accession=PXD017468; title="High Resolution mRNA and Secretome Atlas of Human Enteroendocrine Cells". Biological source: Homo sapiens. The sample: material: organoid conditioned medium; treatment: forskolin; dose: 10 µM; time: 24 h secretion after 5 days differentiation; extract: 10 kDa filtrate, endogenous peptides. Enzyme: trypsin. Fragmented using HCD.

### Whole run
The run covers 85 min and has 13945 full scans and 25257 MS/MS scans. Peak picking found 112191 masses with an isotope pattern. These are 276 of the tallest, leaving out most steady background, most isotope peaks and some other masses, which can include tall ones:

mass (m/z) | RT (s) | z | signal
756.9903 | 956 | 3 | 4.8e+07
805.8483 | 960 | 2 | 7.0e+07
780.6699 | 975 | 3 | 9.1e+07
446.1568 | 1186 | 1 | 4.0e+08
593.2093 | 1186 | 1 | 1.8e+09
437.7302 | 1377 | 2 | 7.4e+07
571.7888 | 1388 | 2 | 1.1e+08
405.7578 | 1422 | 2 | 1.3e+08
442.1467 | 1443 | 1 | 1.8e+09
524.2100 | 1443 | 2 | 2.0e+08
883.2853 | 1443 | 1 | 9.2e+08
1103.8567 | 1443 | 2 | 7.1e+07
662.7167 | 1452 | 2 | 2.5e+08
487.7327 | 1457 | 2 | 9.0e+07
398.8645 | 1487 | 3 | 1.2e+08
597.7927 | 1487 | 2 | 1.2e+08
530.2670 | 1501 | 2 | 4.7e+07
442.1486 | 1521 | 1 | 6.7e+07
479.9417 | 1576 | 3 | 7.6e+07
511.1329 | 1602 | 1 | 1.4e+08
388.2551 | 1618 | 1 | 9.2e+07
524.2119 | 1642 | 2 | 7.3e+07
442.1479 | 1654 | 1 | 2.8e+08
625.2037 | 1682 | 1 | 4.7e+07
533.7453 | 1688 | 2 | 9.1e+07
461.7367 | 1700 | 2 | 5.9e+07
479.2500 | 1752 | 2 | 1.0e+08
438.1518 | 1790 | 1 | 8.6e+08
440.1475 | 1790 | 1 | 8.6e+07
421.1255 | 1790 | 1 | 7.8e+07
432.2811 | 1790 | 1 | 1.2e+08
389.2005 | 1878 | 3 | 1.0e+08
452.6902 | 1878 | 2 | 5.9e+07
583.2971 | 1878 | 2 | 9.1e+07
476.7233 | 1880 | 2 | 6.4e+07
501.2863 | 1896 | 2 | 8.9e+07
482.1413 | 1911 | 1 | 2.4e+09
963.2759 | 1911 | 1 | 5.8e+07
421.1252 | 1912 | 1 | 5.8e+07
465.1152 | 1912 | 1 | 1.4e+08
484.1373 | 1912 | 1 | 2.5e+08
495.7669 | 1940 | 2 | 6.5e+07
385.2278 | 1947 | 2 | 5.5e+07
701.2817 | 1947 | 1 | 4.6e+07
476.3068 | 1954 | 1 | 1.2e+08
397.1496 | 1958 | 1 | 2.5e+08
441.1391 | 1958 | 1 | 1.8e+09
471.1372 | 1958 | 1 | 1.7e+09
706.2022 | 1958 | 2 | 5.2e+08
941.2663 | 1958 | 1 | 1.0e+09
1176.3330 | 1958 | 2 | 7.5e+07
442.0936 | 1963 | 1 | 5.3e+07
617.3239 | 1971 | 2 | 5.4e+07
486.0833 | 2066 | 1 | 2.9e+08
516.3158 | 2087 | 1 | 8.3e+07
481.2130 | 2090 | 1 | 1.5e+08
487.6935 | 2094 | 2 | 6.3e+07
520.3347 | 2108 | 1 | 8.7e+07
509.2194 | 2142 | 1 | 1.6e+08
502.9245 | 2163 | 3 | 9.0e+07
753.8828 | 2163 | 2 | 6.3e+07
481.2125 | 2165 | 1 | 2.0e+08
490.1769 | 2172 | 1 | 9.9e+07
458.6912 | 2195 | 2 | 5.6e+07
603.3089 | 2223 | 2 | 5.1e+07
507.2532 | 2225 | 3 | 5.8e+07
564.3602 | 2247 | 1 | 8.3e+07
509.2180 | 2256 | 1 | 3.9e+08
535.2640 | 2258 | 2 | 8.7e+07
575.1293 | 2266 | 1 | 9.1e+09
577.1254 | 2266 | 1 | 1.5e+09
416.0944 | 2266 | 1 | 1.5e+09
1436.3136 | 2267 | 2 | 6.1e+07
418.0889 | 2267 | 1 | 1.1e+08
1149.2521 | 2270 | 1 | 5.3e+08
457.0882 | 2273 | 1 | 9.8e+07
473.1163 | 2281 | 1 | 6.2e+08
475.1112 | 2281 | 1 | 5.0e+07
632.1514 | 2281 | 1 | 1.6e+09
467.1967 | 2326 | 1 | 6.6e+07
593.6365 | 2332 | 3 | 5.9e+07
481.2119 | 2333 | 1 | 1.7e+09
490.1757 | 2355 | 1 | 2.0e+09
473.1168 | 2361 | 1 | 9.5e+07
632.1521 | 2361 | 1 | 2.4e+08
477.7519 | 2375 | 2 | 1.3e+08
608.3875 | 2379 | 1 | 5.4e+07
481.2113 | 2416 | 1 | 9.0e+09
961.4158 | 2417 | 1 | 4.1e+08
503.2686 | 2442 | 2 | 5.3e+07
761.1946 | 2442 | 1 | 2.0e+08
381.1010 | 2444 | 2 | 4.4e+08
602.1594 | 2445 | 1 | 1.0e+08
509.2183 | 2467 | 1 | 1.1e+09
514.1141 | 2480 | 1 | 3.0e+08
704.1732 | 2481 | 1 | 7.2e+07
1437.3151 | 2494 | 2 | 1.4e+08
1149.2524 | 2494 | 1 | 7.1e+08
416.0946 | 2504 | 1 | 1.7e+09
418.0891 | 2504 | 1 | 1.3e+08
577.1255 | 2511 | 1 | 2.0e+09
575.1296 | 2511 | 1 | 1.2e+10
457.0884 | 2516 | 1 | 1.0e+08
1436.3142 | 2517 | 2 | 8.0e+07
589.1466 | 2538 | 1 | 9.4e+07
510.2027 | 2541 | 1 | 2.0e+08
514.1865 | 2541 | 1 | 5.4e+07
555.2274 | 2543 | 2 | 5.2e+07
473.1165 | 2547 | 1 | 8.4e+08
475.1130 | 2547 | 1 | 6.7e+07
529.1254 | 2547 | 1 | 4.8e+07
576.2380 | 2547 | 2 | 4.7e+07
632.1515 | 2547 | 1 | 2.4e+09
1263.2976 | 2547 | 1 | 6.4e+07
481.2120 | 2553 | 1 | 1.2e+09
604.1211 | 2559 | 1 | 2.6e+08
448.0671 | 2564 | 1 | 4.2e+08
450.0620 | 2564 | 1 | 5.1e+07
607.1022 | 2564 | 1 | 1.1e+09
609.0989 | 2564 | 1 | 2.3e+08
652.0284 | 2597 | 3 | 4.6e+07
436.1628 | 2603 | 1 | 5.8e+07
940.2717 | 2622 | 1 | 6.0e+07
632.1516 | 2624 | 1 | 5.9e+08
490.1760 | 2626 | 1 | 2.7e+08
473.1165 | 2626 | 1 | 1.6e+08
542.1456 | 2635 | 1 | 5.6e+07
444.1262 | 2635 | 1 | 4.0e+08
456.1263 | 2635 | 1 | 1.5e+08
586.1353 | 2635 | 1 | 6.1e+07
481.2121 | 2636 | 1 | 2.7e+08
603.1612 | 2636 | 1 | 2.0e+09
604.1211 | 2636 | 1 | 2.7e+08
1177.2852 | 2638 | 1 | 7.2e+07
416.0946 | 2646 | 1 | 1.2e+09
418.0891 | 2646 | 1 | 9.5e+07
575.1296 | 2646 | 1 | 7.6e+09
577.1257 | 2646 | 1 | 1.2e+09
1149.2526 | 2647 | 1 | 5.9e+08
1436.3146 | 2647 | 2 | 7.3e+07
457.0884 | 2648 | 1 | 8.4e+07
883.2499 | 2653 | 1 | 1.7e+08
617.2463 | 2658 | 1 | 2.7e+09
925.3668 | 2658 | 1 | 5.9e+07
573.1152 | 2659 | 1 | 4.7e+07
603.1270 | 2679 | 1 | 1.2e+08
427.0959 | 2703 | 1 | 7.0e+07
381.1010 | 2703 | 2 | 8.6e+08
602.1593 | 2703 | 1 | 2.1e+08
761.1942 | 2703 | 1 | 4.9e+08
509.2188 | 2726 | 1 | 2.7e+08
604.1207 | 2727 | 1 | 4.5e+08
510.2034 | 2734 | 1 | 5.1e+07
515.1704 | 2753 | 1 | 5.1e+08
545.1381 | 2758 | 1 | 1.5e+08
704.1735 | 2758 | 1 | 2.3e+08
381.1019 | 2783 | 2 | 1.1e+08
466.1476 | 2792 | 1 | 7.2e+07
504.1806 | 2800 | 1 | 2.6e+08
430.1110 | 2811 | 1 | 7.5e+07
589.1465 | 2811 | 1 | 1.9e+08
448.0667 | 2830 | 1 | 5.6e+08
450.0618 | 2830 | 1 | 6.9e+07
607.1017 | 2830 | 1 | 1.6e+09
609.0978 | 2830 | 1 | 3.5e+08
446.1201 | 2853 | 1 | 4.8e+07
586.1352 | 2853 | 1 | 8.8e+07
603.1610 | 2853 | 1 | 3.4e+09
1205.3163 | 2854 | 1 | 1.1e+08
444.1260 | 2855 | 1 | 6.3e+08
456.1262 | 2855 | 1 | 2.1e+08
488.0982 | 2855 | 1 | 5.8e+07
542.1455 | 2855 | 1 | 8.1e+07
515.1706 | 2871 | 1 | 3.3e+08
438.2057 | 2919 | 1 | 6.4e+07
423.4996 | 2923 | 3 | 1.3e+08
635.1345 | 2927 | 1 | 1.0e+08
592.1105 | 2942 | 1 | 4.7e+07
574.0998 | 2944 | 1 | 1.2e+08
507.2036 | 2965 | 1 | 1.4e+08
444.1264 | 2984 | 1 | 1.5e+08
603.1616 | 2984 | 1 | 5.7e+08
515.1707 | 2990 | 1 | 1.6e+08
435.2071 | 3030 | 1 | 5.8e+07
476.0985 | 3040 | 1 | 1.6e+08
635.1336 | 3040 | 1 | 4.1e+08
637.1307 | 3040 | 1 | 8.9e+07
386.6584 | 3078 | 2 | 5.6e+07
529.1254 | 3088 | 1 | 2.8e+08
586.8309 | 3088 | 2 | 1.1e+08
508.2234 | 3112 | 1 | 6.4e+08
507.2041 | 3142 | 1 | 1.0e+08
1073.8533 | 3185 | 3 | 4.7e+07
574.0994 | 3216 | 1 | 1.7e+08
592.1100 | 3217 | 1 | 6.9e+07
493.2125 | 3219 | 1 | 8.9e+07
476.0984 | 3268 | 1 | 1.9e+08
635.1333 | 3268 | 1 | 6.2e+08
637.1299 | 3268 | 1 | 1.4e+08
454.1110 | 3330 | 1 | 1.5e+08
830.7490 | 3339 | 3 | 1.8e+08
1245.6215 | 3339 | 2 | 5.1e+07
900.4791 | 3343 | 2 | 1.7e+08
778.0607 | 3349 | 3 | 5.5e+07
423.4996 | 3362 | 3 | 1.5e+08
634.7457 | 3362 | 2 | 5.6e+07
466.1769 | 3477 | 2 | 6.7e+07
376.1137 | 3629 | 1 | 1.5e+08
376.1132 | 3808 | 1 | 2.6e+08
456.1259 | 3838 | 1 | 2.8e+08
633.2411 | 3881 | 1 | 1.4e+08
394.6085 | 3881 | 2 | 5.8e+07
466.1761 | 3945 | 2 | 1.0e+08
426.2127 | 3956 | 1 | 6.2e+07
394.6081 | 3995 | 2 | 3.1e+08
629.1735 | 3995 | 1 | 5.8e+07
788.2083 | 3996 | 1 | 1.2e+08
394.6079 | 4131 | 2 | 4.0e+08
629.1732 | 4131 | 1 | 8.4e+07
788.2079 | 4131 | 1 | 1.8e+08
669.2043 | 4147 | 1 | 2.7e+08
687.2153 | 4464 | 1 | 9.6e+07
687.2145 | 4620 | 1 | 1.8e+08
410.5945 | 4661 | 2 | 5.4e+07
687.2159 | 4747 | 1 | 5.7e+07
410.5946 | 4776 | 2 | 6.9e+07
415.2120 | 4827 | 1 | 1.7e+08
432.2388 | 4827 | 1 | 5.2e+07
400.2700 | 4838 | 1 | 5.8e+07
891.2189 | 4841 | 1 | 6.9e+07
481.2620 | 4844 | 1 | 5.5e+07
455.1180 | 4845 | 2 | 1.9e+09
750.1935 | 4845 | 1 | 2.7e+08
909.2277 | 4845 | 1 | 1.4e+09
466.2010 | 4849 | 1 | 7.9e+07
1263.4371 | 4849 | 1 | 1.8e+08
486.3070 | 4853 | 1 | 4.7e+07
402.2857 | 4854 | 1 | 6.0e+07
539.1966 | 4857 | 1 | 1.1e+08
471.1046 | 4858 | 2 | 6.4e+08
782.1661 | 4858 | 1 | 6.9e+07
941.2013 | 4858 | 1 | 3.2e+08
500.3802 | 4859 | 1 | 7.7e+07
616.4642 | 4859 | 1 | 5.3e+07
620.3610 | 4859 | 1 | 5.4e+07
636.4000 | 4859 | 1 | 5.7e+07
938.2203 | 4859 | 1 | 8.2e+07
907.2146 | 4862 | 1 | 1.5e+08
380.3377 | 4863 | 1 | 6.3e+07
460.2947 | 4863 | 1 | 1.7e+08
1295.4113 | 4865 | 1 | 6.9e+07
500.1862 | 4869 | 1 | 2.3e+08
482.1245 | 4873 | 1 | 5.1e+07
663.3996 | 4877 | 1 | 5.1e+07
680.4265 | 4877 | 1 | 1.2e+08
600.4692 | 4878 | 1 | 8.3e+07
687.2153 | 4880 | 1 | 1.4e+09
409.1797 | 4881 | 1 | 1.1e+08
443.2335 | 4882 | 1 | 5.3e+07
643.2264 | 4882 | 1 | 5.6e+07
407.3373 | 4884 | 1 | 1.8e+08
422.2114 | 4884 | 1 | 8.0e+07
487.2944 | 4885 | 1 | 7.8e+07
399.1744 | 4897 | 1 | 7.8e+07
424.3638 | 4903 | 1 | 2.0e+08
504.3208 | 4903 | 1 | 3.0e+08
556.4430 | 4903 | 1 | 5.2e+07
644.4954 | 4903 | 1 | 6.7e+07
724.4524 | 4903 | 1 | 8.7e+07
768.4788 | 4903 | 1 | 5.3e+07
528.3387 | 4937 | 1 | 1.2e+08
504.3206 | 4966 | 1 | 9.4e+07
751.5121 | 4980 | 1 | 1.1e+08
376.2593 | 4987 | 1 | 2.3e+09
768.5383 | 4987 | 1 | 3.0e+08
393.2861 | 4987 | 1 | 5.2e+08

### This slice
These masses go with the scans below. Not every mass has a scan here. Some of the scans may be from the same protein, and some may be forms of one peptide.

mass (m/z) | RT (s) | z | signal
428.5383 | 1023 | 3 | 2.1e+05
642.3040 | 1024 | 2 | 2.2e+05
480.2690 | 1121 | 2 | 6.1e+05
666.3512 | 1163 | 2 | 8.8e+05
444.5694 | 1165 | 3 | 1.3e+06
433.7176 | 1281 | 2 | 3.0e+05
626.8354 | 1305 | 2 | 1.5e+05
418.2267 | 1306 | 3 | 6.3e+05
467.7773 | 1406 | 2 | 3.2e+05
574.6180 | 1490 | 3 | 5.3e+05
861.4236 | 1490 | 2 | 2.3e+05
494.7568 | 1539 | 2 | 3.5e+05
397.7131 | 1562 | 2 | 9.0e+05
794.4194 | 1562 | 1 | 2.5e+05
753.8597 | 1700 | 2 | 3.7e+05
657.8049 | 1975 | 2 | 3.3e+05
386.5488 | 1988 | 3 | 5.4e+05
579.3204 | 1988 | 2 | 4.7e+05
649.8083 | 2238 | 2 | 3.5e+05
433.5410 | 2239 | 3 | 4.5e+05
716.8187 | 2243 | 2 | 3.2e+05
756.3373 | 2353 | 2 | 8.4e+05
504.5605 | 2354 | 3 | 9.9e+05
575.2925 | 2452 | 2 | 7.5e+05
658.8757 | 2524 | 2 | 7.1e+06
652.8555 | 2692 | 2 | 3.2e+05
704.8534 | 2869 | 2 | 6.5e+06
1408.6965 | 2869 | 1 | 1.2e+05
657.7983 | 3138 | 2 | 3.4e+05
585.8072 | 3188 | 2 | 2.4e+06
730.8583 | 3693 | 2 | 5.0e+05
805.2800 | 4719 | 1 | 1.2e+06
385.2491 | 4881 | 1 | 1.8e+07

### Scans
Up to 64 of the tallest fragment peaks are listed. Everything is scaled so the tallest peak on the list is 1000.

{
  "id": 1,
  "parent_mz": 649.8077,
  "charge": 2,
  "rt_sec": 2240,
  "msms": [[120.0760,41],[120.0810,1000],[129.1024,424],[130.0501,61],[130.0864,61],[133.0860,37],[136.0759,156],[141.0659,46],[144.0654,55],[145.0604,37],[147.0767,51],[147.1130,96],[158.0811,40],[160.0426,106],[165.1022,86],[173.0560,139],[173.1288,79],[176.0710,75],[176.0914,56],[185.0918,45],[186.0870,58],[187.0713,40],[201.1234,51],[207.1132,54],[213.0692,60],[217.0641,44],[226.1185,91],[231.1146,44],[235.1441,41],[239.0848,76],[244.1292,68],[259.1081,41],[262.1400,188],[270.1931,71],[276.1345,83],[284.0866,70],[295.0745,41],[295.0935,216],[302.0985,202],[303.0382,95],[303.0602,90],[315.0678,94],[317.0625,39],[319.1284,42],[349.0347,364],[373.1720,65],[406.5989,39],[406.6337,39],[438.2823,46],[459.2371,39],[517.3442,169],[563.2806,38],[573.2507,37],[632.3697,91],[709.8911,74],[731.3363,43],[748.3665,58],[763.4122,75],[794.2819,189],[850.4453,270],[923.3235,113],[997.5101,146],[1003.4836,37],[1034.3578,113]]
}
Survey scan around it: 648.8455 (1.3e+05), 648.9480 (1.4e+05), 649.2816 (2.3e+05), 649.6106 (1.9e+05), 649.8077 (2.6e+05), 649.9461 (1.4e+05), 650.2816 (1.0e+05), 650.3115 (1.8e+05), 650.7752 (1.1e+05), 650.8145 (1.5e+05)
Candidate: DGEFSMDLRTK
Estimated confidence: very high, 99%
Alternative assignments: none close
Assignments: immonium F at 120.0810 | y_1-H2O at 129.1024 | y_1-NH3 at 130.0864 | a_2 at 145.0604 | y_1 at 147.1130 | b_2 at 173.0560 | b_3-H2O at 284.0866 | b_3 at 302.0985 | y_4 at 517.3442 | y_5 at 632.3697 | y_6 at 763.4122 | y_7 at 850.4453 | y_8 at 997.5101

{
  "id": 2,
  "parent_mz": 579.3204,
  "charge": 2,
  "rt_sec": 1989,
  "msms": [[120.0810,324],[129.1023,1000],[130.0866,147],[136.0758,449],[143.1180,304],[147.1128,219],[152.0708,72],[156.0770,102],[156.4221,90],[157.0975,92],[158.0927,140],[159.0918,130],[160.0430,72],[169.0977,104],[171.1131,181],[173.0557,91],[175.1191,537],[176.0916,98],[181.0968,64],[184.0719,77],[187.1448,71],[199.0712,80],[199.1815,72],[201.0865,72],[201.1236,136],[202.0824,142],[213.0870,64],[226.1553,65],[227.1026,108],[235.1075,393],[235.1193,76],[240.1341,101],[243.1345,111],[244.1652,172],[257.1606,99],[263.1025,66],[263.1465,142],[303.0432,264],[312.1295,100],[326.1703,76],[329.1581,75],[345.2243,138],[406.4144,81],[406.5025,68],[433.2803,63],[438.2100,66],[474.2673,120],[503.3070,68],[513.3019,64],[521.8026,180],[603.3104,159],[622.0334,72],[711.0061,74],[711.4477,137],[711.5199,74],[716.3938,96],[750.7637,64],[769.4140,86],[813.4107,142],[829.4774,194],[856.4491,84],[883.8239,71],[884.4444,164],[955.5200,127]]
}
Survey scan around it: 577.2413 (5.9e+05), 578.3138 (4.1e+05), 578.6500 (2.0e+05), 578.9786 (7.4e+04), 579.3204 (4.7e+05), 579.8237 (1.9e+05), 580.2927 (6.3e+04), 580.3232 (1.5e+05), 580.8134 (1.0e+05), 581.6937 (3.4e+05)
Candidate: DGRLLEEAVR
Estimated confidence: very high, 99%
Alternative assignments: none close
Assignments: y_1-NH3 at 158.0927 | b_2 at 173.0557 | y_1 at 175.1191 | y_2-NH3 at 257.1606 | b_3-NH3 at 312.1295 | b_3 at 329.1581 | y_3 at 345.2243 | y_4 at 474.2673 | y_9^2+ at 521.8026 | y_5 at 603.3104 | y_6 at 716.3938 | b_7 at 813.4107 | y_7 at 829.4774 | a_8 at 856.4491 | b_8 at 884.4444

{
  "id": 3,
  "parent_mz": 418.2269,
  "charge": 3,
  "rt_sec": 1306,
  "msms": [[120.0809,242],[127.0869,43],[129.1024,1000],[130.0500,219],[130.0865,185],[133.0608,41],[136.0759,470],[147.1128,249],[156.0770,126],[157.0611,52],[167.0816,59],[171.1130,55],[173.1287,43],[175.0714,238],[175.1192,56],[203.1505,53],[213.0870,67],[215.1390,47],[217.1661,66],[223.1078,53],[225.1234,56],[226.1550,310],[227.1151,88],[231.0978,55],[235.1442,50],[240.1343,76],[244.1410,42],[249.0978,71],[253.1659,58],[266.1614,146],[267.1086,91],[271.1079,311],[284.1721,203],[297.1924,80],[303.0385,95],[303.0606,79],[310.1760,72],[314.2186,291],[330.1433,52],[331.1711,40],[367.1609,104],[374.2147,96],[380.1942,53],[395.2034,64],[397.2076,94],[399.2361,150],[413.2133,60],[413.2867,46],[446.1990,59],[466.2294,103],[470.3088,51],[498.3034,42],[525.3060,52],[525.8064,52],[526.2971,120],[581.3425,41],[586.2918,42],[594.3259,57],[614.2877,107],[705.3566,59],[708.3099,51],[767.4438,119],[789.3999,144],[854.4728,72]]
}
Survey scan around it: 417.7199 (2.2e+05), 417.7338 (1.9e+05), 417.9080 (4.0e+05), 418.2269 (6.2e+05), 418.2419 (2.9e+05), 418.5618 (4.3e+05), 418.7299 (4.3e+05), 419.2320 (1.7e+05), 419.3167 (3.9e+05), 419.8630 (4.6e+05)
Candidate: DSSRPALLEHK
Estimated confidence: very high, 99%
Alternative assignments: none close
Assignments: y_1-H2O at 129.1024 | y_1-NH3 at 130.0865 | y_1 at 147.1128 | a_2 at 175.0714 | y_2-H2O at 266.1614 | y_2 at 284.1721 | y_3-H2O at 395.2034 | y_3 at 413.2133 | b_4 at 446.1990 | y_9^2+ at 525.8064 | y_4 at 526.2971 | a_6 at 586.2918 | b_6 at 614.2877

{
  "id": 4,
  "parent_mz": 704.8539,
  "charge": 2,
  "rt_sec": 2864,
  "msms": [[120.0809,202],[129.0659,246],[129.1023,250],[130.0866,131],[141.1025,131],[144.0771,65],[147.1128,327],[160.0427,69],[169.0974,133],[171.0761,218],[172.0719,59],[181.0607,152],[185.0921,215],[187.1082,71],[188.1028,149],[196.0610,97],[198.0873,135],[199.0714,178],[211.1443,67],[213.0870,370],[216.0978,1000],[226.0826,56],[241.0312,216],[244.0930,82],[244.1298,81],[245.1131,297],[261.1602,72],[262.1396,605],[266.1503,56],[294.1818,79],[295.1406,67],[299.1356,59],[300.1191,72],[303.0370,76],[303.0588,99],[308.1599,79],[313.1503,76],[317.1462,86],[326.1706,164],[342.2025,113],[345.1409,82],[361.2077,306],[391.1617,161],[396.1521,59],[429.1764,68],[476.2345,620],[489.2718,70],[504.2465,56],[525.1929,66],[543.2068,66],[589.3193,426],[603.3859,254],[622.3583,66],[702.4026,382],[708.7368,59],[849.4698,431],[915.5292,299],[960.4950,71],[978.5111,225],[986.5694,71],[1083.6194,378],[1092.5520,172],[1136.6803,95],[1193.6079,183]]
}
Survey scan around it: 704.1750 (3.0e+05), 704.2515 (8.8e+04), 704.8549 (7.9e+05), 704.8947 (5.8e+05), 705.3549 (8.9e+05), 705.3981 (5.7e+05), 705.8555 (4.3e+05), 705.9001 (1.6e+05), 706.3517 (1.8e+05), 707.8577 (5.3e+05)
Candidate: TNTNEFLIDVDK
Estimated confidence: very high, 99%
Alternative assignments: none close
Assignments: immonium F at 120.0809 | y_1-H2O at 129.1023 | y_1-NH3 at 130.0866 | y_1 at 147.1128 | a_2 at 188.1028 | b_2-H2O at 198.0873 | b_2-NH3 at 199.0714 | b_2 at 216.0978 | int(NE-H2O) at 226.0826 | int(NE) at 244.0930 | y_2-H2O at 244.1298 | y_2-NH3 at 245.1131 | int(FL) at 261.1602 | y_2 at 262.1396 | b_3-H2O at 299.1356 | b_3-NH3 at 300.1191 | b_3 at 317.1462 | int(LID) at 342.2025 | int(TNE) at 345.1409 | y_3 at 361.2077 | int(NEF) at 391.1617 | y_4 at 476.2345 | int(FLID) at 489.2718 | int(NEFL) at 504.2465 | b_5-NH3 at 543.2068 | y_5 at 589.3193 | y_6 at 702.4026 | y_7 at 849.4698 | y_8-H2O at 960.4950 | y_8 at 978.5111 | y_9 at 1092.5520 | y_10 at 1193.6079

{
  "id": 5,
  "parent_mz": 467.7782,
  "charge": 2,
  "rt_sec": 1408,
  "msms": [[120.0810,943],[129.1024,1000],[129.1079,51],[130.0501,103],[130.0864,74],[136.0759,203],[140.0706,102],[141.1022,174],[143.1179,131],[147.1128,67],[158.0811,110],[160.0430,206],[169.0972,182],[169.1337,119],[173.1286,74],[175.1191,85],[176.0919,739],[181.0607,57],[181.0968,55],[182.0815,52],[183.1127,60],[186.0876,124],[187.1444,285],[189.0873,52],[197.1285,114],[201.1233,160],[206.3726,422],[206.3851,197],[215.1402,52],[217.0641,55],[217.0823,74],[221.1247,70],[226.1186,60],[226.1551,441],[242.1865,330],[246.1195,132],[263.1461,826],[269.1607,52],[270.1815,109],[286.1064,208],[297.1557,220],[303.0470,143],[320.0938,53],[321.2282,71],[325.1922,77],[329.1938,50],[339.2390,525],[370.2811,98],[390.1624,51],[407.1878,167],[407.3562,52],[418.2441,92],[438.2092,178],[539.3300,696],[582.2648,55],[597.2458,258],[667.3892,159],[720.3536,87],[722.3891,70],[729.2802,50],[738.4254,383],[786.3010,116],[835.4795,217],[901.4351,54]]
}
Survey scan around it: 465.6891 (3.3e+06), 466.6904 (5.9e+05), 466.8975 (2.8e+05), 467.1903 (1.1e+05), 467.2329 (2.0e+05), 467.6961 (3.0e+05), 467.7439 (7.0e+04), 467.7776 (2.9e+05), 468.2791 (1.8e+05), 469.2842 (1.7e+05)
Candidate: VPAQPLGPR
Estimated confidence: very high, 99%
Alternative assignments: none close
Assignments: a_2 at 169.1337 | y_1 at 175.1191 | b_2 at 197.1285 | y_3 at 329.1938 | y_8^2+ at 418.2441 | y_5 at 539.3300 | y_6 at 667.3892 | y_7 at 738.4254 | y_8 at 835.4795

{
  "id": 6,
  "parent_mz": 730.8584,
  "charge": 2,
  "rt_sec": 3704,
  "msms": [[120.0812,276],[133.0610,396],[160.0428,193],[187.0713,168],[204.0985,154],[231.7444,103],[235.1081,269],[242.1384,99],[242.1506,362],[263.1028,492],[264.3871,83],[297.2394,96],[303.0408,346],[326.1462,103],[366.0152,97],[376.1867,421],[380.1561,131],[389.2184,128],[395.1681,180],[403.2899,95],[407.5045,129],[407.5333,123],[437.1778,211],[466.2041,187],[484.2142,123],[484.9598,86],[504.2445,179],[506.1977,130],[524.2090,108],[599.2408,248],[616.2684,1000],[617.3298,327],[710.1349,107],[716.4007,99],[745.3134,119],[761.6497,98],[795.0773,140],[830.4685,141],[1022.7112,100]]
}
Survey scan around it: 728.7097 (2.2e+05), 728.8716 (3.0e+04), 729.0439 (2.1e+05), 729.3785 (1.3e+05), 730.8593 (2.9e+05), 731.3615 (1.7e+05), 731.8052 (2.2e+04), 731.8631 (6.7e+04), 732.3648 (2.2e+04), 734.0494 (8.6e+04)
Candidate: DFLQLVEPGGGGSAN
Estimated confidence: very high, 99%
Alternative assignments: none close
Assignments: immonium F at 120.0812 | y_1 at 133.0610 | y_2-NH3 at 187.0713 | y_2 at 204.0985 | a_2 at 235.1081 | int(LQ) at 242.1506 | b_2 at 263.1028 | int(PGGGG) at 326.1462 | b_3 at 376.1867 | int(FLQ) at 389.2184 | b_4 at 504.2445 | y_8-NH3 at 599.2408 | y_8 at 616.2684 | b_5 at 617.3298 | b_6 at 716.4007 | y_9 at 745.3134

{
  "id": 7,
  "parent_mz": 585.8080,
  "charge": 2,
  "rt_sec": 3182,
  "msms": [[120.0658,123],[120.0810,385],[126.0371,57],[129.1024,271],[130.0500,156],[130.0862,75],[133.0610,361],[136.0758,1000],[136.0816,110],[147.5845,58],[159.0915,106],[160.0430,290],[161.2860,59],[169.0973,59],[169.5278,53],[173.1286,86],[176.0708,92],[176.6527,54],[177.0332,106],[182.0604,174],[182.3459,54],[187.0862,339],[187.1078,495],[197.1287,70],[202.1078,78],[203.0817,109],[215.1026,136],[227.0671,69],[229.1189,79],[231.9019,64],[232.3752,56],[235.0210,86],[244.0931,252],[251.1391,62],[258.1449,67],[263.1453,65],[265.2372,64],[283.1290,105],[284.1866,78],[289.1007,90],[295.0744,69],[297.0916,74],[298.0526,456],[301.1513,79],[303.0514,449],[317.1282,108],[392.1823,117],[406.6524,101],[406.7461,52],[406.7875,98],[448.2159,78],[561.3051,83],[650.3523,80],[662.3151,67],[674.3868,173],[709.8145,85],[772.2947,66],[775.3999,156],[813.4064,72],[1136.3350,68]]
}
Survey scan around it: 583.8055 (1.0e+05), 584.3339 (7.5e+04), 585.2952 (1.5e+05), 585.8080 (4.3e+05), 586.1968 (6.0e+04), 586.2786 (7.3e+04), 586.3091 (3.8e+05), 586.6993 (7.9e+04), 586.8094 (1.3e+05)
Candidate: DVFGKDLIYT
Estimated confidence: moderate, 65%
Alternative assignments: none close
Assignments: y_1 at 120.0658 | immonium F at 120.0810 | immonium Y at 136.0758 | a_2 at 187.1078 | b_2 at 215.1026 | y_2 at 283.1290 | int(GKD) at 301.1513 | int(FGKD) at 448.2159 | b_6 at 662.3151 | b_7 at 775.3999

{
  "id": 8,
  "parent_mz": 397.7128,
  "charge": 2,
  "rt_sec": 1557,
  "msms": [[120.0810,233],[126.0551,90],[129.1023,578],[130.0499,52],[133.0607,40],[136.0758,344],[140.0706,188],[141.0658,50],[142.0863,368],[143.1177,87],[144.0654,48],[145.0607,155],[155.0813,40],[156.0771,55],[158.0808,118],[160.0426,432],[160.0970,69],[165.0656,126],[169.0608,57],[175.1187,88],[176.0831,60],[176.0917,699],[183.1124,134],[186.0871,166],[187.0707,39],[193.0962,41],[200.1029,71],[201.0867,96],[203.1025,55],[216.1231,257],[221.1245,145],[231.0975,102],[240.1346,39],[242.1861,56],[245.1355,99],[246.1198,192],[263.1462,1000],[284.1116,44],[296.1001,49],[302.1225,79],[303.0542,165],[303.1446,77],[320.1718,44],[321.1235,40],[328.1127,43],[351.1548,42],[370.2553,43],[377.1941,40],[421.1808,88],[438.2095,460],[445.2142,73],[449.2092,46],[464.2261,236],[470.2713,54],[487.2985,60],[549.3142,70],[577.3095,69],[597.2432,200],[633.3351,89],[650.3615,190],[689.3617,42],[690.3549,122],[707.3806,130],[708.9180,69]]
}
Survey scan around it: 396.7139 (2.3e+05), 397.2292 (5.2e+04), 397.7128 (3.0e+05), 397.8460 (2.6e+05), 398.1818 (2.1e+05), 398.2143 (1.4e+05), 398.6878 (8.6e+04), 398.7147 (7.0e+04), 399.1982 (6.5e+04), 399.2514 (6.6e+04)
Candidate: SGYRIQA
Estimated confidence: very high, 99%
Alternative assignments: none close
Assignments: immonium Y at 136.0758 | b_2 at 145.0607 | y_2-H2O at 200.1029 | y_2-NH3 at 201.0867 | b_4 at 464.2261 | y_4-NH3 at 470.2713 | y_4 at 487.2985 | a_5 at 549.3142 | b_5 at 577.3095 | y_5-NH3 at 633.3351 | y_5 at 650.3615 | y_6-NH3 at 690.3549 | y_6 at 707.3806

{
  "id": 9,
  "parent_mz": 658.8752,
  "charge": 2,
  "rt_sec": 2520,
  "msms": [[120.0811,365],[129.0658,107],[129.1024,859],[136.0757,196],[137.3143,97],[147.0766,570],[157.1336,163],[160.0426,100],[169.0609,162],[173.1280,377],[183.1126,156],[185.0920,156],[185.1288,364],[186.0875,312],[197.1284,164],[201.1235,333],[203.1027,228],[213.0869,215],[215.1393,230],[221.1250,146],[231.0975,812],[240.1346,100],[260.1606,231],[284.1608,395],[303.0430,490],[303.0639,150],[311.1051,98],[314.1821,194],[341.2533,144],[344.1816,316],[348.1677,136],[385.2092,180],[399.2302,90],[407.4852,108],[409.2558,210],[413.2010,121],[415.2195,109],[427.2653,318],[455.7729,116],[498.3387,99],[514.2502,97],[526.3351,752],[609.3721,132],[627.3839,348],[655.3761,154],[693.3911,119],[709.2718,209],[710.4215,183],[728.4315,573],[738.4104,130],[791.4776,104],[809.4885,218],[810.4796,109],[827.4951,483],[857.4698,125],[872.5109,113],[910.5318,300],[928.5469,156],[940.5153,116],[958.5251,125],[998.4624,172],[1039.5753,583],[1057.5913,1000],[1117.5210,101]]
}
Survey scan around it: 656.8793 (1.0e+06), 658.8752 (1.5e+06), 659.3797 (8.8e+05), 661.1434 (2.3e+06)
Candidate: GQKLVTTVTEIAG
Estimated confidence: very high, 99%
Alternative assignments: none close
Assignments: y_2-H2O at 129.0658 | y_2 at 147.0766 | int(IA-CO) at 157.1336 | b_2-NH3 at 169.0609 | int(VT-CO) at 173.1280 | int(VT-H2O) at 183.1126 | int(TT-H2O) at 185.0920 | int(IA) at 185.1288 | b_2 at 186.0875 | int(VT) at 201.1235 | int(TT) at 203.1027 | int(TE-H2O) at 213.0869 | int(TE) at 231.0975 | y_3 at 260.1606 | b_3 at 314.1821 | int(KLV) at 341.2533 | int(TEI) at 344.1816 | b_4-H2O at 409.2558 | int(TEIA) at 415.2195 | b_4 at 427.2653 | b_9-H2O^2+ at 455.7729 | a_5 at 498.3387 | b_5 at 526.3351 | b_6-H2O at 609.3721 | b_6 at 627.3839 | b_7-H2O at 710.4215 | b_7 at 728.4315 | b_8-H2O at 809.4885 | b_8-NH3 at 810.4796 | b_8 at 827.4951 | b_9-H2O at 910.5318 | b_9 at 928.5469 | b_10-H2O at 1039.5753 | b_10 at 1057.5913

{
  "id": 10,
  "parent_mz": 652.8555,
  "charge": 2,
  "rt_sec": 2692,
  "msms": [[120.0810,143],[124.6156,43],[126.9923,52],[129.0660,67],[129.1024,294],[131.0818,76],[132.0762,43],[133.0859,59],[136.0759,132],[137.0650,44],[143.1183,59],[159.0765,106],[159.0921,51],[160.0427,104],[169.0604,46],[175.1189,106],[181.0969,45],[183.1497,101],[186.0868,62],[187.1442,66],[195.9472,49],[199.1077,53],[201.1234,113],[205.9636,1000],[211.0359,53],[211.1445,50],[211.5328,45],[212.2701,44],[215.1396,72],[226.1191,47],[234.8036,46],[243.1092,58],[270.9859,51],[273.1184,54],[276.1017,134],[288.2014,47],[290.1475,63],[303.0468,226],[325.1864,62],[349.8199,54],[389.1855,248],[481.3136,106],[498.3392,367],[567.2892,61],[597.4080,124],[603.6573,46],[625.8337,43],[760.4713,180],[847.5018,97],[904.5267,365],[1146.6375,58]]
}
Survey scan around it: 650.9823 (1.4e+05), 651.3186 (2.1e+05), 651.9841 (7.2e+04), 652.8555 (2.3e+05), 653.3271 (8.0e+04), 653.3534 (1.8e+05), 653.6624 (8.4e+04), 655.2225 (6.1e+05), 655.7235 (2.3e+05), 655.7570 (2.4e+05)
Candidate: SAGGQGSYVPLLR
Estimated confidence: very high, 99%
Alternative assignments: none close
Assignments: a_2 at 131.0818 | immonium Y at 136.0759 | b_2 at 159.0765 | y_1 at 175.1189 | int(AGG) at 186.0868 | int(GGQ) at 243.1092 | b_4 at 273.1184 | y_2 at 288.2014 | y_4-NH3 at 481.3136 | y_4 at 498.3392 | y_5 at 597.4080 | y_6 at 760.4713 | y_7 at 847.5018 | y_8 at 904.5267

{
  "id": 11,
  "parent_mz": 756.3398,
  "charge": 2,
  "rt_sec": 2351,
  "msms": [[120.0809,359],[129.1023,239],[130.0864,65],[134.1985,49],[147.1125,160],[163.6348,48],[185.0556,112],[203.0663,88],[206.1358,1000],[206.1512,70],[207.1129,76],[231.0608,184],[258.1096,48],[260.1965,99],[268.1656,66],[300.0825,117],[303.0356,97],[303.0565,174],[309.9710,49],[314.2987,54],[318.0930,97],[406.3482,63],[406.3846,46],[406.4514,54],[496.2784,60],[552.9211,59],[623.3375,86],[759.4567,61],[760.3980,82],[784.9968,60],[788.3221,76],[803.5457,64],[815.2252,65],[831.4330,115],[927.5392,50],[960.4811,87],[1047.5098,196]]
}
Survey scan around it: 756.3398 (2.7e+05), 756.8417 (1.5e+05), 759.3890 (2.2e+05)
Candidate: DDSFSEAHSEFLK
Estimated confidence: very high, 99%
Alternative assignments: none close
Assignments: immonium F at 120.0809 | y_1-H2O at 129.1023 | y_1-NH3 at 130.0864 | y_1 at 147.1125 | a_2 at 203.0663 | b_2 at 231.0608 | y_2 at 260.1965 | b_3-H2O at 300.0825 | b_3 at 318.0930 | y_5 at 623.3375 | y_6 at 760.3980 | y_7 at 831.4330 | y_8 at 960.4811 | y_9 at 1047.5098

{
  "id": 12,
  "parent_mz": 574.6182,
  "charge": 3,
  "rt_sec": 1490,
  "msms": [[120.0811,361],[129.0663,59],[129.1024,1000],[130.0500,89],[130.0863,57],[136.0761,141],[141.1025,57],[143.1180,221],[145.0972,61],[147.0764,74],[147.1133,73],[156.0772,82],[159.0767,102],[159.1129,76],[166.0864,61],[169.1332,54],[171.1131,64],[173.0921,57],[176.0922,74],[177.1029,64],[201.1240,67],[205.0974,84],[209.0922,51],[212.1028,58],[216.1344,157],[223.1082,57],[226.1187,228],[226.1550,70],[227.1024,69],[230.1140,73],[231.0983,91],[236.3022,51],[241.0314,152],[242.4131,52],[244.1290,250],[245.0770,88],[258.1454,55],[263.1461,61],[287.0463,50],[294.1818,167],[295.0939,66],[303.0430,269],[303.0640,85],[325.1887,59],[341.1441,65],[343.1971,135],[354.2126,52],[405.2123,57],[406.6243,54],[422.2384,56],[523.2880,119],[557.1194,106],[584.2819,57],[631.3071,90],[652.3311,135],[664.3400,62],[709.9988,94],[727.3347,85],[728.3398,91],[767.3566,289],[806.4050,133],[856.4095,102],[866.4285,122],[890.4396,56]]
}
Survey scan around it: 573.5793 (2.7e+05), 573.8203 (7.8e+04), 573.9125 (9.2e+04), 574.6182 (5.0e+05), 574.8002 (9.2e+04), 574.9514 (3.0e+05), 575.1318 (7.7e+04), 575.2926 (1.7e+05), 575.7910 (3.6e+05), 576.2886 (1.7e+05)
Candidate: SKTEQGPQVDETQFK
Estimated confidence: very high, 99%
Alternative assignments: none close
Assignments: immonium F at 120.0811 | y_1-H2O at 129.1024 | y_1-NH3 at 130.0863 | y_1 at 147.1133 | b_2 at 216.1344 | y_2 at 294.1818 | int(PQV) at 325.1887 | y_3-NH3 at 405.2123 | y_3 at 422.2384 | y_4 at 523.2880 | b_6 at 631.3071 | y_5 at 652.3311 | y_6 at 767.3566 | b_8 at 856.4095 | y_7 at 866.4285

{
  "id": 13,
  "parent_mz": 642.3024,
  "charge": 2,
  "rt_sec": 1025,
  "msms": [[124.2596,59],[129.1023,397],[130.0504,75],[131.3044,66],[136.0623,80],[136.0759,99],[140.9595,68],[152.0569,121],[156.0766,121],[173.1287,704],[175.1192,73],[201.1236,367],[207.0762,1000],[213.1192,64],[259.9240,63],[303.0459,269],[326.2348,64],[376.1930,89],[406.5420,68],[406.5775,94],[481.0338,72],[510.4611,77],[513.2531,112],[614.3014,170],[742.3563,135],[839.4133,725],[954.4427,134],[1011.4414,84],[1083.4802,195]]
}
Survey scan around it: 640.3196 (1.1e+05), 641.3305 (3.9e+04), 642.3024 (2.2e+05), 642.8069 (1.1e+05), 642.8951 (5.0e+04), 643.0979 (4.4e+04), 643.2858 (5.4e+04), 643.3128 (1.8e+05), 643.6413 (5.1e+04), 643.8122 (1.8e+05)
Candidate: SLEDPQTHSNR
Estimated confidence: very high, 99%
Alternative assignments: none close
Assignments: a_2 at 173.1287 | y_1 at 175.1192 | b_2 at 201.1236 | y_3 at 376.1930 | y_4 at 513.2531 | y_5 at 614.3014 | y_6 at 742.3563 | y_7 at 839.4133 | y_8 at 954.4427 | y_9 at 1083.4802

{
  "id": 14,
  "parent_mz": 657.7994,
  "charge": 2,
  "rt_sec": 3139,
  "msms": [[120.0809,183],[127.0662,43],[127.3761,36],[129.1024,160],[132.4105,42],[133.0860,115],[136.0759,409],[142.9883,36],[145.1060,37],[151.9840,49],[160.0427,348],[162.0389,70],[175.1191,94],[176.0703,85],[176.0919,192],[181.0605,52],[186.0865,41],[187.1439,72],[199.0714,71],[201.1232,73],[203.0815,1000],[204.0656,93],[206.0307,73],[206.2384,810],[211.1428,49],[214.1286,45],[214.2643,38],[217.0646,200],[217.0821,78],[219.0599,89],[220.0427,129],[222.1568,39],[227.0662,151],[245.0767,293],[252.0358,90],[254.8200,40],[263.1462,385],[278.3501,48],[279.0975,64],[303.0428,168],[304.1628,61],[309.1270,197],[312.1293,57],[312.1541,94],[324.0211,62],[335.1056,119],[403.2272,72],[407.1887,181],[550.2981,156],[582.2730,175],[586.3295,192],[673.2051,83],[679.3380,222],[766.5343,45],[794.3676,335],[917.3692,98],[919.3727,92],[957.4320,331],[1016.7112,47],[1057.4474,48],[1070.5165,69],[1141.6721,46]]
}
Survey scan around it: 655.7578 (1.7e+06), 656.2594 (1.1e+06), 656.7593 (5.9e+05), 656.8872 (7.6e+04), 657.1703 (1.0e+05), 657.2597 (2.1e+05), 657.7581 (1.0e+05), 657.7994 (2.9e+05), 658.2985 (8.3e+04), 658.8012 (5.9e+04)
Candidate: EDIYDEFVER
Estimated confidence: very high, 99%
Alternative assignments: none close
Assignments: immonium F at 120.0809 | immonium Y at 136.0759 | y_1 at 175.1191 | a_2 at 217.0821 | b_2-H2O at 227.0662 | b_2 at 245.0767 | y_2 at 304.1628 | y_3 at 403.2272 | y_4 at 550.2981 | y_5 at 679.3380 | y_6 at 794.3676 | y_7 at 957.4320 | y_8 at 1070.5165

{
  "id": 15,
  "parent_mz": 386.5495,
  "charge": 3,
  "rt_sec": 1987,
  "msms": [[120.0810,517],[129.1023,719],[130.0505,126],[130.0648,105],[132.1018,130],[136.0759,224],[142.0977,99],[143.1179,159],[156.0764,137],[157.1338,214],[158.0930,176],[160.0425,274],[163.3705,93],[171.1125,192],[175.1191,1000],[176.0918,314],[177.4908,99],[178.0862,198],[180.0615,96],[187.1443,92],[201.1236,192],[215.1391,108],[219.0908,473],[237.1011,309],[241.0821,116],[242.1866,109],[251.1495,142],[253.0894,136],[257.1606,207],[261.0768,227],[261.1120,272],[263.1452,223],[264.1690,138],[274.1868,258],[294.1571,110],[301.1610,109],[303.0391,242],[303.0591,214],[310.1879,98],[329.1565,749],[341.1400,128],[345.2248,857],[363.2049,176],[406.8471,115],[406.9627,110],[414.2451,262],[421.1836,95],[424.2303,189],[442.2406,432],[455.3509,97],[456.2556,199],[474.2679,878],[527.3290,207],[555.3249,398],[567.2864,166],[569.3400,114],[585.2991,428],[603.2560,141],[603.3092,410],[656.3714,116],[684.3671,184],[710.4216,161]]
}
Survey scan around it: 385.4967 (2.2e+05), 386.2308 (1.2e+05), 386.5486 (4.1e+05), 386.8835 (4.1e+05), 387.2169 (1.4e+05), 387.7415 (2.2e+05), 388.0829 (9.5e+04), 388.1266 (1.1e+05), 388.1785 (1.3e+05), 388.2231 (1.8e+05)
The same neutral mass as scan 2, in a different charge state and at about the same time. The peaks in common include scan 2's b_3, y_1, y_3, y_4 and y_5.
Candidate: DGRLLEEAVR
Estimated confidence: very high, 99%
Alternative assignments: none close
Assignments: int(AV-CO) at 143.1179 | b_3-H2O^2+ at 156.0764 | y_1-NH3 at 158.0930 | int(AV) at 171.1125 | y_1 at 175.1191 | y_2-NH3 at 257.1606 | y_2 at 274.1868 | a_3 at 301.1610 | b_3 at 329.1565 | y_3 at 345.2248 | a_4 at 414.2451 | b_4-H2O at 424.2303 | b_4 at 442.2406 | y_4-H2O at 456.2556 | y_4 at 474.2679 | a_5 at 527.3290 | b_5 at 555.3249 | y_5-H2O at 585.2991 | y_5 at 603.3092 | a_6 at 656.3714 | b_6 at 684.3671

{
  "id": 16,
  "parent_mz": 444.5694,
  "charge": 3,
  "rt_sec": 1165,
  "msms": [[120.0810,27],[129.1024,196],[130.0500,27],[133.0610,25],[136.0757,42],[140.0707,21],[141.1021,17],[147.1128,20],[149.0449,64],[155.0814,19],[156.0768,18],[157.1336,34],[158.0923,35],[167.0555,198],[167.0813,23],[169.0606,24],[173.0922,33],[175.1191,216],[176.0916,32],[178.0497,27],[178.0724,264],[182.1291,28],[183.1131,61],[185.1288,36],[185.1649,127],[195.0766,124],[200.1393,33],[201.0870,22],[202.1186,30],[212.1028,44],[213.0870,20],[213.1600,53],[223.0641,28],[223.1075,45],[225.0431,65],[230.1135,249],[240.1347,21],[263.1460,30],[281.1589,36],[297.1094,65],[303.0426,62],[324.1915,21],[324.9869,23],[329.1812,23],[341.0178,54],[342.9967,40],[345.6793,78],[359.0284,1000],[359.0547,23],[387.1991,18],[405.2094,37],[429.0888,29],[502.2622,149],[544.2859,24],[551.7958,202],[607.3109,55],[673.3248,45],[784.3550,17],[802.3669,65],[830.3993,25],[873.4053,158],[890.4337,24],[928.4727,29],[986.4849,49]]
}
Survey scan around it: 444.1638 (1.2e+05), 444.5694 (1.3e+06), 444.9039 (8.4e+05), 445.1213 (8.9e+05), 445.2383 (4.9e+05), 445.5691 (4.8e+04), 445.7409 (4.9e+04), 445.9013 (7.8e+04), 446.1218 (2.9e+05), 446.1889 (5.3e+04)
Candidate: TQVLAEERTER
Estimated confidence: very high, 99%
Alternative assignments: none close
Assignments: y_1-NH3 at 158.0923 | y_1 at 175.1191 | a_2 at 202.1186 | b_2-H2O at 212.1028 | b_2-NH3 at 213.0870 | b_2 at 230.1135 | y_4^2+ at 281.1589 | b_3 at 329.1812 | y_5^2+ at 345.6793 | y_3-H2O at 387.1991 | y_3 at 405.2094 | y_8^2+ at 502.2622 | y_4-NH3 at 544.2859 | y_9^2+ at 551.7958 | y_10-NH3^2+ at 607.3109 | y_5-NH3 at 673.3248 | y_6-NH3 at 802.3669 | y_7-NH3 at 873.4053 | y_7 at 890.4337 | y_8-NH3 at 986.4849

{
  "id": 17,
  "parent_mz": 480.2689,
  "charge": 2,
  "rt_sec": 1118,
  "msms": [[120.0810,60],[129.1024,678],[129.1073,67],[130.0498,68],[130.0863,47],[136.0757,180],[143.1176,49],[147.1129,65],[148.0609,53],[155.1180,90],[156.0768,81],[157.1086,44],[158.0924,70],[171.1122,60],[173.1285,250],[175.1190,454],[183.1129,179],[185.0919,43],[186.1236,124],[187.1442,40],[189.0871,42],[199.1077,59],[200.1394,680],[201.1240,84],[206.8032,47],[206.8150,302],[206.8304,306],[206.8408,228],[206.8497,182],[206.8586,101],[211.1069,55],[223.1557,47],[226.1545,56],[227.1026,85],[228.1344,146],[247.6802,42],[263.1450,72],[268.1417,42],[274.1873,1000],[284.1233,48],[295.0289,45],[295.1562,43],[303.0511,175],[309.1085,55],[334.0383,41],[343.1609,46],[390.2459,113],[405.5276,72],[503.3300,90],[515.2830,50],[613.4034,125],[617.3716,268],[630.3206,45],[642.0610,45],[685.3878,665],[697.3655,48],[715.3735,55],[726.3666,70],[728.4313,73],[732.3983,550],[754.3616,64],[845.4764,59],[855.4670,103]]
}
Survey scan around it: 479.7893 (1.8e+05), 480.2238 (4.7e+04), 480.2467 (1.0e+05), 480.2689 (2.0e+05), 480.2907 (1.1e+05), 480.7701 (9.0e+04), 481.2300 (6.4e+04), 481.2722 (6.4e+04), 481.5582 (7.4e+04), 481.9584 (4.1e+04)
Candidate: NLDNISKR
Estimated confidence: very high, 99%
Alternative assignments: none close
Assignments: y_1-H2O at 157.1086 | y_1-NH3 at 158.0924 | y_1 at 175.1190 | a_2 at 200.1394 | b_2-NH3 at 211.1069 | b_2 at 228.1344 | b_3 at 343.1609 | y_3 at 390.2459 | y_4 at 503.3300 | y_5 at 617.3716 | y_6-NH3 at 715.3735 | y_6 at 732.3983 | y_7 at 845.4764

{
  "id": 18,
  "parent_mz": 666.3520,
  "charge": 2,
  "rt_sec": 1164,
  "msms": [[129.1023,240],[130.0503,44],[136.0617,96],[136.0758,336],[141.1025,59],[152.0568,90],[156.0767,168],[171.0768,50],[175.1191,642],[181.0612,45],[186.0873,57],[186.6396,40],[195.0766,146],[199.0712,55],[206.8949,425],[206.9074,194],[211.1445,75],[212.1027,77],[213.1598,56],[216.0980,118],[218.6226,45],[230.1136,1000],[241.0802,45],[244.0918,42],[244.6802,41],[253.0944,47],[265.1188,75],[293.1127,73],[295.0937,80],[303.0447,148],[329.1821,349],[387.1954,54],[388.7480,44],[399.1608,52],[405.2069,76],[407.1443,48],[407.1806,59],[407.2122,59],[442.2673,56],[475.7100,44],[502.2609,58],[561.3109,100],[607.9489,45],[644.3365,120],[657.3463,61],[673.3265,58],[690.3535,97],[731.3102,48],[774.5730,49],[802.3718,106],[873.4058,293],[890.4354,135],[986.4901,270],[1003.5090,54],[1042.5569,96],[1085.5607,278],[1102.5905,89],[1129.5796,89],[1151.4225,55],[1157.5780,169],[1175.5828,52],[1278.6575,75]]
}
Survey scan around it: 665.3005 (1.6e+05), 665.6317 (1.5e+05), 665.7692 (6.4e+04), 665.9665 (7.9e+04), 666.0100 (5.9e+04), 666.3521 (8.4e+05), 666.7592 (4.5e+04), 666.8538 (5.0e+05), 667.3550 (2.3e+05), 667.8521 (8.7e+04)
The same neutral mass as scan 16, in a different charge state and at about the same time. The peaks in common include scan 16's b_2, b_3, y_1, y_3, y_7 and y_8^2+.
Candidate: TQVLAEERTER
Estimated confidence: very high, 99%
Alternative assignments: none close
Assignments: y_1 at 175.1191 | b_2-H2O at 212.1027 | int(VL) at 213.1598 | b_2 at 230.1136 | b_3 at 329.1821 | y_3-H2O at 387.1954 | y_3 at 405.2069 | b_4 at 442.2673 | y_8^2+ at 502.2609 | y_4 at 561.3109 | parent-H2O^2+ at 657.3463 | y_5-NH3 at 673.3265 | y_5 at 690.3535 | y_6-NH3 at 802.3718 | y_7-NH3 at 873.4058 | y_7 at 890.4354 | y_8-NH3 at 986.4901 | y_8 at 1003.5090 | y_9-NH3 at 1085.5607 | y_9 at 1102.5905 | a_10 at 1129.5796 | b_10 at 1157.5780

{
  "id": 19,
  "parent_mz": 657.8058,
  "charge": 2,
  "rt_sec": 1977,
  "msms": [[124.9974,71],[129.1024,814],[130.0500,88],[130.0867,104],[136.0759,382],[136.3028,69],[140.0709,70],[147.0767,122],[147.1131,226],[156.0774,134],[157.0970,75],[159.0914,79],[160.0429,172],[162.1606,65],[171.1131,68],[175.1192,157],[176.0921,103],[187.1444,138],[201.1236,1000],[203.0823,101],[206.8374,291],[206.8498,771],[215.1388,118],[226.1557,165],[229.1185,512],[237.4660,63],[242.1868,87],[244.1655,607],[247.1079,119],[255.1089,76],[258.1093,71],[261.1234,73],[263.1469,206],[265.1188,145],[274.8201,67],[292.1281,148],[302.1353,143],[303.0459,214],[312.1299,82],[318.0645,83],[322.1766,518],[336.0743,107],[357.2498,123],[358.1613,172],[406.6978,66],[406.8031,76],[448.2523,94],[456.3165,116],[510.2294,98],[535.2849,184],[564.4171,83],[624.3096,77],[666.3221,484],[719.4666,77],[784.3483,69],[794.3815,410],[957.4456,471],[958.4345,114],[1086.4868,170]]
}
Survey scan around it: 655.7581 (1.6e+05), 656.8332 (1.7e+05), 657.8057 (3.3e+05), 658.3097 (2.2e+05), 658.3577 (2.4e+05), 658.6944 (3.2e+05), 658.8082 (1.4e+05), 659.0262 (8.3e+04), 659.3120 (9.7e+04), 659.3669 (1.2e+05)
Candidate: DLEYQMSTTAR
Estimated confidence: very high, 99%
Alternative assignments: none close
Assignments: immonium Y at 136.0759 | y_1 at 175.1192 | a_2 at 201.1236 | b_2 at 229.1185 | b_3 at 358.1613 | y_4 at 448.2523 | y_5 at 535.2849 | y_6 at 666.3221 | y_7 at 794.3815 | y_8 at 957.4456 | y_9 at 1086.4868

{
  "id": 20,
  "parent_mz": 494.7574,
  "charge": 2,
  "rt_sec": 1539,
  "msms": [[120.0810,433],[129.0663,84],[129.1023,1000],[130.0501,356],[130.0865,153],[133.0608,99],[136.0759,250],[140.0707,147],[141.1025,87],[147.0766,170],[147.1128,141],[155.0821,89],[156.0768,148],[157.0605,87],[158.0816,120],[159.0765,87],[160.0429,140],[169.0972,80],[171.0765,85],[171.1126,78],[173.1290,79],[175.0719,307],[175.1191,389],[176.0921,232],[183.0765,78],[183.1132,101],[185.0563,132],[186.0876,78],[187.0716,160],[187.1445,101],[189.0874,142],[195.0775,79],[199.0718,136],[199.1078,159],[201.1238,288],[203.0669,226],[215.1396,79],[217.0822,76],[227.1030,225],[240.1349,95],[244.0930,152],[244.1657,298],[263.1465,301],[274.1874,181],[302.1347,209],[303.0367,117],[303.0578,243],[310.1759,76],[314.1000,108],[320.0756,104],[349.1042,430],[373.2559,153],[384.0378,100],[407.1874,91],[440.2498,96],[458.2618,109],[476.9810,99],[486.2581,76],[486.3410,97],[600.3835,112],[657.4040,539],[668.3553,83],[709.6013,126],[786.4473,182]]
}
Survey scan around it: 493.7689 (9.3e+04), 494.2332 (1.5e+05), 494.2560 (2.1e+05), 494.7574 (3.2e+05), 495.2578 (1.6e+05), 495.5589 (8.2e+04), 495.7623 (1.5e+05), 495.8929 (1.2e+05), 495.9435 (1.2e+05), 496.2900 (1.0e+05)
Candidate: DSEGNLVVR
Estimated confidence: very high, 99%
Alternative assignments: none close
Assignments: a_2 at 175.0719 | y_1 at 175.1191 | b_2-H2O at 185.0563 | b_2 at 203.0669 | y_2 at 274.1874 | b_3-H2O at 314.1000 | y_3 at 373.2559 | y_4 at 486.3410 | y_5 at 600.3835 | y_6 at 657.4040 | y_7 at 786.4473

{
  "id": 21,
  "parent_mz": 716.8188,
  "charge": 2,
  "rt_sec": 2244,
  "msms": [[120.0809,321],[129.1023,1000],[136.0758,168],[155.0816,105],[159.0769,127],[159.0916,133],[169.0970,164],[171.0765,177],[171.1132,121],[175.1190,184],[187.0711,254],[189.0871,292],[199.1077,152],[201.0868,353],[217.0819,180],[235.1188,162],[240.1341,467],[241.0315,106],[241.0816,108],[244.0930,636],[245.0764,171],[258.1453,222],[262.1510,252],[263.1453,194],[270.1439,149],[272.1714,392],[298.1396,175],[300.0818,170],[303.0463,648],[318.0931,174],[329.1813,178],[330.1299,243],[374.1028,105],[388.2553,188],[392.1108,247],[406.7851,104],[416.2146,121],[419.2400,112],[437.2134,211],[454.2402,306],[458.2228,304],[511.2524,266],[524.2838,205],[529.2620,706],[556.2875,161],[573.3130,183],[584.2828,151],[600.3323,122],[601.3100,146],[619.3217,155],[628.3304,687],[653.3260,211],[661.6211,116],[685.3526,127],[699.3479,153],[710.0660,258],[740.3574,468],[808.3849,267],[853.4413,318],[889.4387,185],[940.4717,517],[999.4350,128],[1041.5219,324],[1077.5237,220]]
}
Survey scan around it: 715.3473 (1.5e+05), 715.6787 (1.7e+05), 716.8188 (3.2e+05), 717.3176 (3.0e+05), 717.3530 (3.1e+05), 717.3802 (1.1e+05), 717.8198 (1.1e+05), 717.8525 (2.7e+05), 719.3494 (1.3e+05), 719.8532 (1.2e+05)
Candidate: DEM[Oxidation]TSLSEYVSR
Estimated confidence: very high, 99%
Alternative assignments: none close
Assignments: immonium Y at 136.0758 | y_1 at 175.1190 | a_2 at 217.0819 | b_2 at 245.0764 | y_2 at 262.1510 | b_3-H2O at 374.1028 | b_3 at 392.1108 | y_4 at 524.2838 | y_5 at 653.3260 | y_6 at 740.3574 | y_7 at 853.4413 | y_8 at 940.4717 | y_9 at 1041.5219

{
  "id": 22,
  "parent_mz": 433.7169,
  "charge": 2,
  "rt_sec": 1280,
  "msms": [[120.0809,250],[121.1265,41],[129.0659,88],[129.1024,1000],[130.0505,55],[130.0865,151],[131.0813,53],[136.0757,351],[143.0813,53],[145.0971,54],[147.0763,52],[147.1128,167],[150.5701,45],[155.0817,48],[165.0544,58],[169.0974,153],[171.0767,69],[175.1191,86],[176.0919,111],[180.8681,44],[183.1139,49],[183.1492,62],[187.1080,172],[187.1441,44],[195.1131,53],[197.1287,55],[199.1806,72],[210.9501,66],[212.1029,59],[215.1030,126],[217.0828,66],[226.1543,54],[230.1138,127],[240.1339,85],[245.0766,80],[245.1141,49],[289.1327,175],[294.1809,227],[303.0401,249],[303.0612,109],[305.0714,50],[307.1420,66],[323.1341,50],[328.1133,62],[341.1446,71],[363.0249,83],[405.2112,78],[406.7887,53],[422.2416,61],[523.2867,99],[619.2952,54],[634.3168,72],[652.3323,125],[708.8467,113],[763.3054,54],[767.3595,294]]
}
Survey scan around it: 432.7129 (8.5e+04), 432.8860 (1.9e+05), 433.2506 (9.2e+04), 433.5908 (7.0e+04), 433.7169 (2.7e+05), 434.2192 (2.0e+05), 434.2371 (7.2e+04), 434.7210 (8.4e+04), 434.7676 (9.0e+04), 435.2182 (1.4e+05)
Compared with scan 12, the neutral mass is about 855.41 Da lighter. Shared peaks include scan 12's y_1, y_2, y_3, y_4, y_5 and y_6.
Candidate: VDETQFK
Estimated confidence: very high, 99%
Alternative assignments: none close
Assignments: immonium F at 120.0809 | y_1-H2O at 129.1024 | y_1-NH3 at 130.0865 | y_1 at 147.1128 | a_2 at 187.1080 | b_2 at 215.1030 | y_2 at 294.1809 | y_3-NH3 at 405.2112 | y_3 at 422.2416 | y_4 at 523.2867 | y_5-H2O at 634.3168 | y_5 at 652.3323 | y_6 at 767.3595

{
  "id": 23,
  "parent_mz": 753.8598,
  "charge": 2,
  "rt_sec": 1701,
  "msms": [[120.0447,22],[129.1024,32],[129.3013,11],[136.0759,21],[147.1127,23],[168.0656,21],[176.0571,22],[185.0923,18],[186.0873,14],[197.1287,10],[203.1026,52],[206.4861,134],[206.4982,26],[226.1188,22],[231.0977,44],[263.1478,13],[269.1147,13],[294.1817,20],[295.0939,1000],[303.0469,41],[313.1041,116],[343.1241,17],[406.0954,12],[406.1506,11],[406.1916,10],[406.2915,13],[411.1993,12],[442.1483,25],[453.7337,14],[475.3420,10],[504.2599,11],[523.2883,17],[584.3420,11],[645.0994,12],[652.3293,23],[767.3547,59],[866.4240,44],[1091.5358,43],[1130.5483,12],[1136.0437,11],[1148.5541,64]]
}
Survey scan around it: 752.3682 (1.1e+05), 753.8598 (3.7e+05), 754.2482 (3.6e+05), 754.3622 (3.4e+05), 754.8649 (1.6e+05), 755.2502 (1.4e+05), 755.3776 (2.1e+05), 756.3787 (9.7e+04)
Compared with scan 12, this peptide measures about 215.13 Da lighter. Shared peaks include scan 12's y_1, y_2, y_4, y_5, y_6 and y_7.
Candidate: TEQGPQVDETQFK
Estimated confidence: very high, 99%
Alternative assignments: none close
Assignments: y_1-H2O at 129.1024 | y_1 at 147.1127 | a_2 at 203.1026 | b_2 at 231.0977 | y_2 at 294.1817 | y_4 at 523.2883 | y_5 at 652.3293 | y_6 at 767.3547 | y_7 at 866.4240 | y_9 at 1091.5358 | y_10-H2O at 1130.5483 | y_10 at 1148.5541

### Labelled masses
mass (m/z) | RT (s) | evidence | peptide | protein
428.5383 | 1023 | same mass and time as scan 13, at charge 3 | SLEDPQTHSNR | HSP90AB1
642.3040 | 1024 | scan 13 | SLEDPQTHSNR | HSP90AB1
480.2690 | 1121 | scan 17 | NLDNISKR | SEMA3B
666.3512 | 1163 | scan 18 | TQVLAEERTER | SEMA3B
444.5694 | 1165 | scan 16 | TQVLAEERTER | SEMA3B
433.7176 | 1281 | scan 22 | VDETQFK | ALDH2
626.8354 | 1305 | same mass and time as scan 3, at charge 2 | DSSRPALLEHK | SEMA3B
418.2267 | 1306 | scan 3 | DSSRPALLEHK | SEMA3B
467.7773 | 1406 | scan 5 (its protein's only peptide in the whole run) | VPAQPLGPR | ICAM1 (rests on one peptide)
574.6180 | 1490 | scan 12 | SKTEQGPQVDETQFK | ALDH2
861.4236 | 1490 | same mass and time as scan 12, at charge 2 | SKTEQGPQVDETQFK | ALDH2
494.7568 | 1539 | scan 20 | DSEGNLVVR | VIL1
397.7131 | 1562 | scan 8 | SGYRIQA | LSR
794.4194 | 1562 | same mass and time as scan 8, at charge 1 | SGYRIQA | LSR
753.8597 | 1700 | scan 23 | TEQGPQVDETQFK | ALDH2
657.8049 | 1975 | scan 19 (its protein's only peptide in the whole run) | DLEYQMSTTAR | JUP (rests on one peptide)
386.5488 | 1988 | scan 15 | DGRLLEEAVR | LSR
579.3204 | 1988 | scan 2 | DGRLLEEAVR | LSR
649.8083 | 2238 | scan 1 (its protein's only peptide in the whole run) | DGEFSMDLRTK | PFN1 (rests on one peptide)
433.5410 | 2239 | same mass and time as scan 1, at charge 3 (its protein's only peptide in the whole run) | DGEFSMDLRTK | PFN1 (rests on one peptide)
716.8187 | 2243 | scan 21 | DEM[Oxidation]TSLSEYVSR | HSP90AB1
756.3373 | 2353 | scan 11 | DDSFSEAHSEFLK | PDIA3
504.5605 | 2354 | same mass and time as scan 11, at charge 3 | DDSFSEAHSEFLK | PDIA3
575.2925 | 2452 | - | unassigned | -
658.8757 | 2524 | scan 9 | GQKLVTTVTEIAG | CAP1
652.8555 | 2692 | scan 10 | SAGGQGSYVPLLR | LSR
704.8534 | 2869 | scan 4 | TNTNEFLIDVDK | F3
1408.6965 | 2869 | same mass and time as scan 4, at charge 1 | TNTNEFLIDVDK | F3
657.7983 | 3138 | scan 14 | EDIYDEFVER | ALDH2
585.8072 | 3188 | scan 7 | DVFGKDLIYT (uncertain) | F3, if the peptide is right
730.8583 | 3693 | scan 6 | DFLQLVEPGGGGSAN | SEMA3B
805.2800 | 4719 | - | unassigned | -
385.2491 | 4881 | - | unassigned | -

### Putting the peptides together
- Scans 2, 8, 10 and 15: 3 peptides of Lipolysis-stimulated lipoprotein receptor (LSR, Q86X29). These scans cover residues 365-377, 389-395 and 587-596 of its 649 residues.
- Scans 3, 6, 16, 17 and 18: 4 peptides of Semaphorin-3B (SEMA3B, Q13214). These scans cover residues 79-86, 569-579, 614-624 and 691-705 of its 749 residues.
- Scans 12, 14, 22 and 23: 4 peptides of Aldehyde dehydrogenase, mitochondrial (ALDH2, P05091). These scans cover residues 329-338 and 354-368 of its 517 residues.
- Scans 13 and 21: 2 peptides of Heat shock protein HSP 90-beta (HSP90AB1, P08238). These scans cover residues 464-475 and 669-679 of its 724 residues.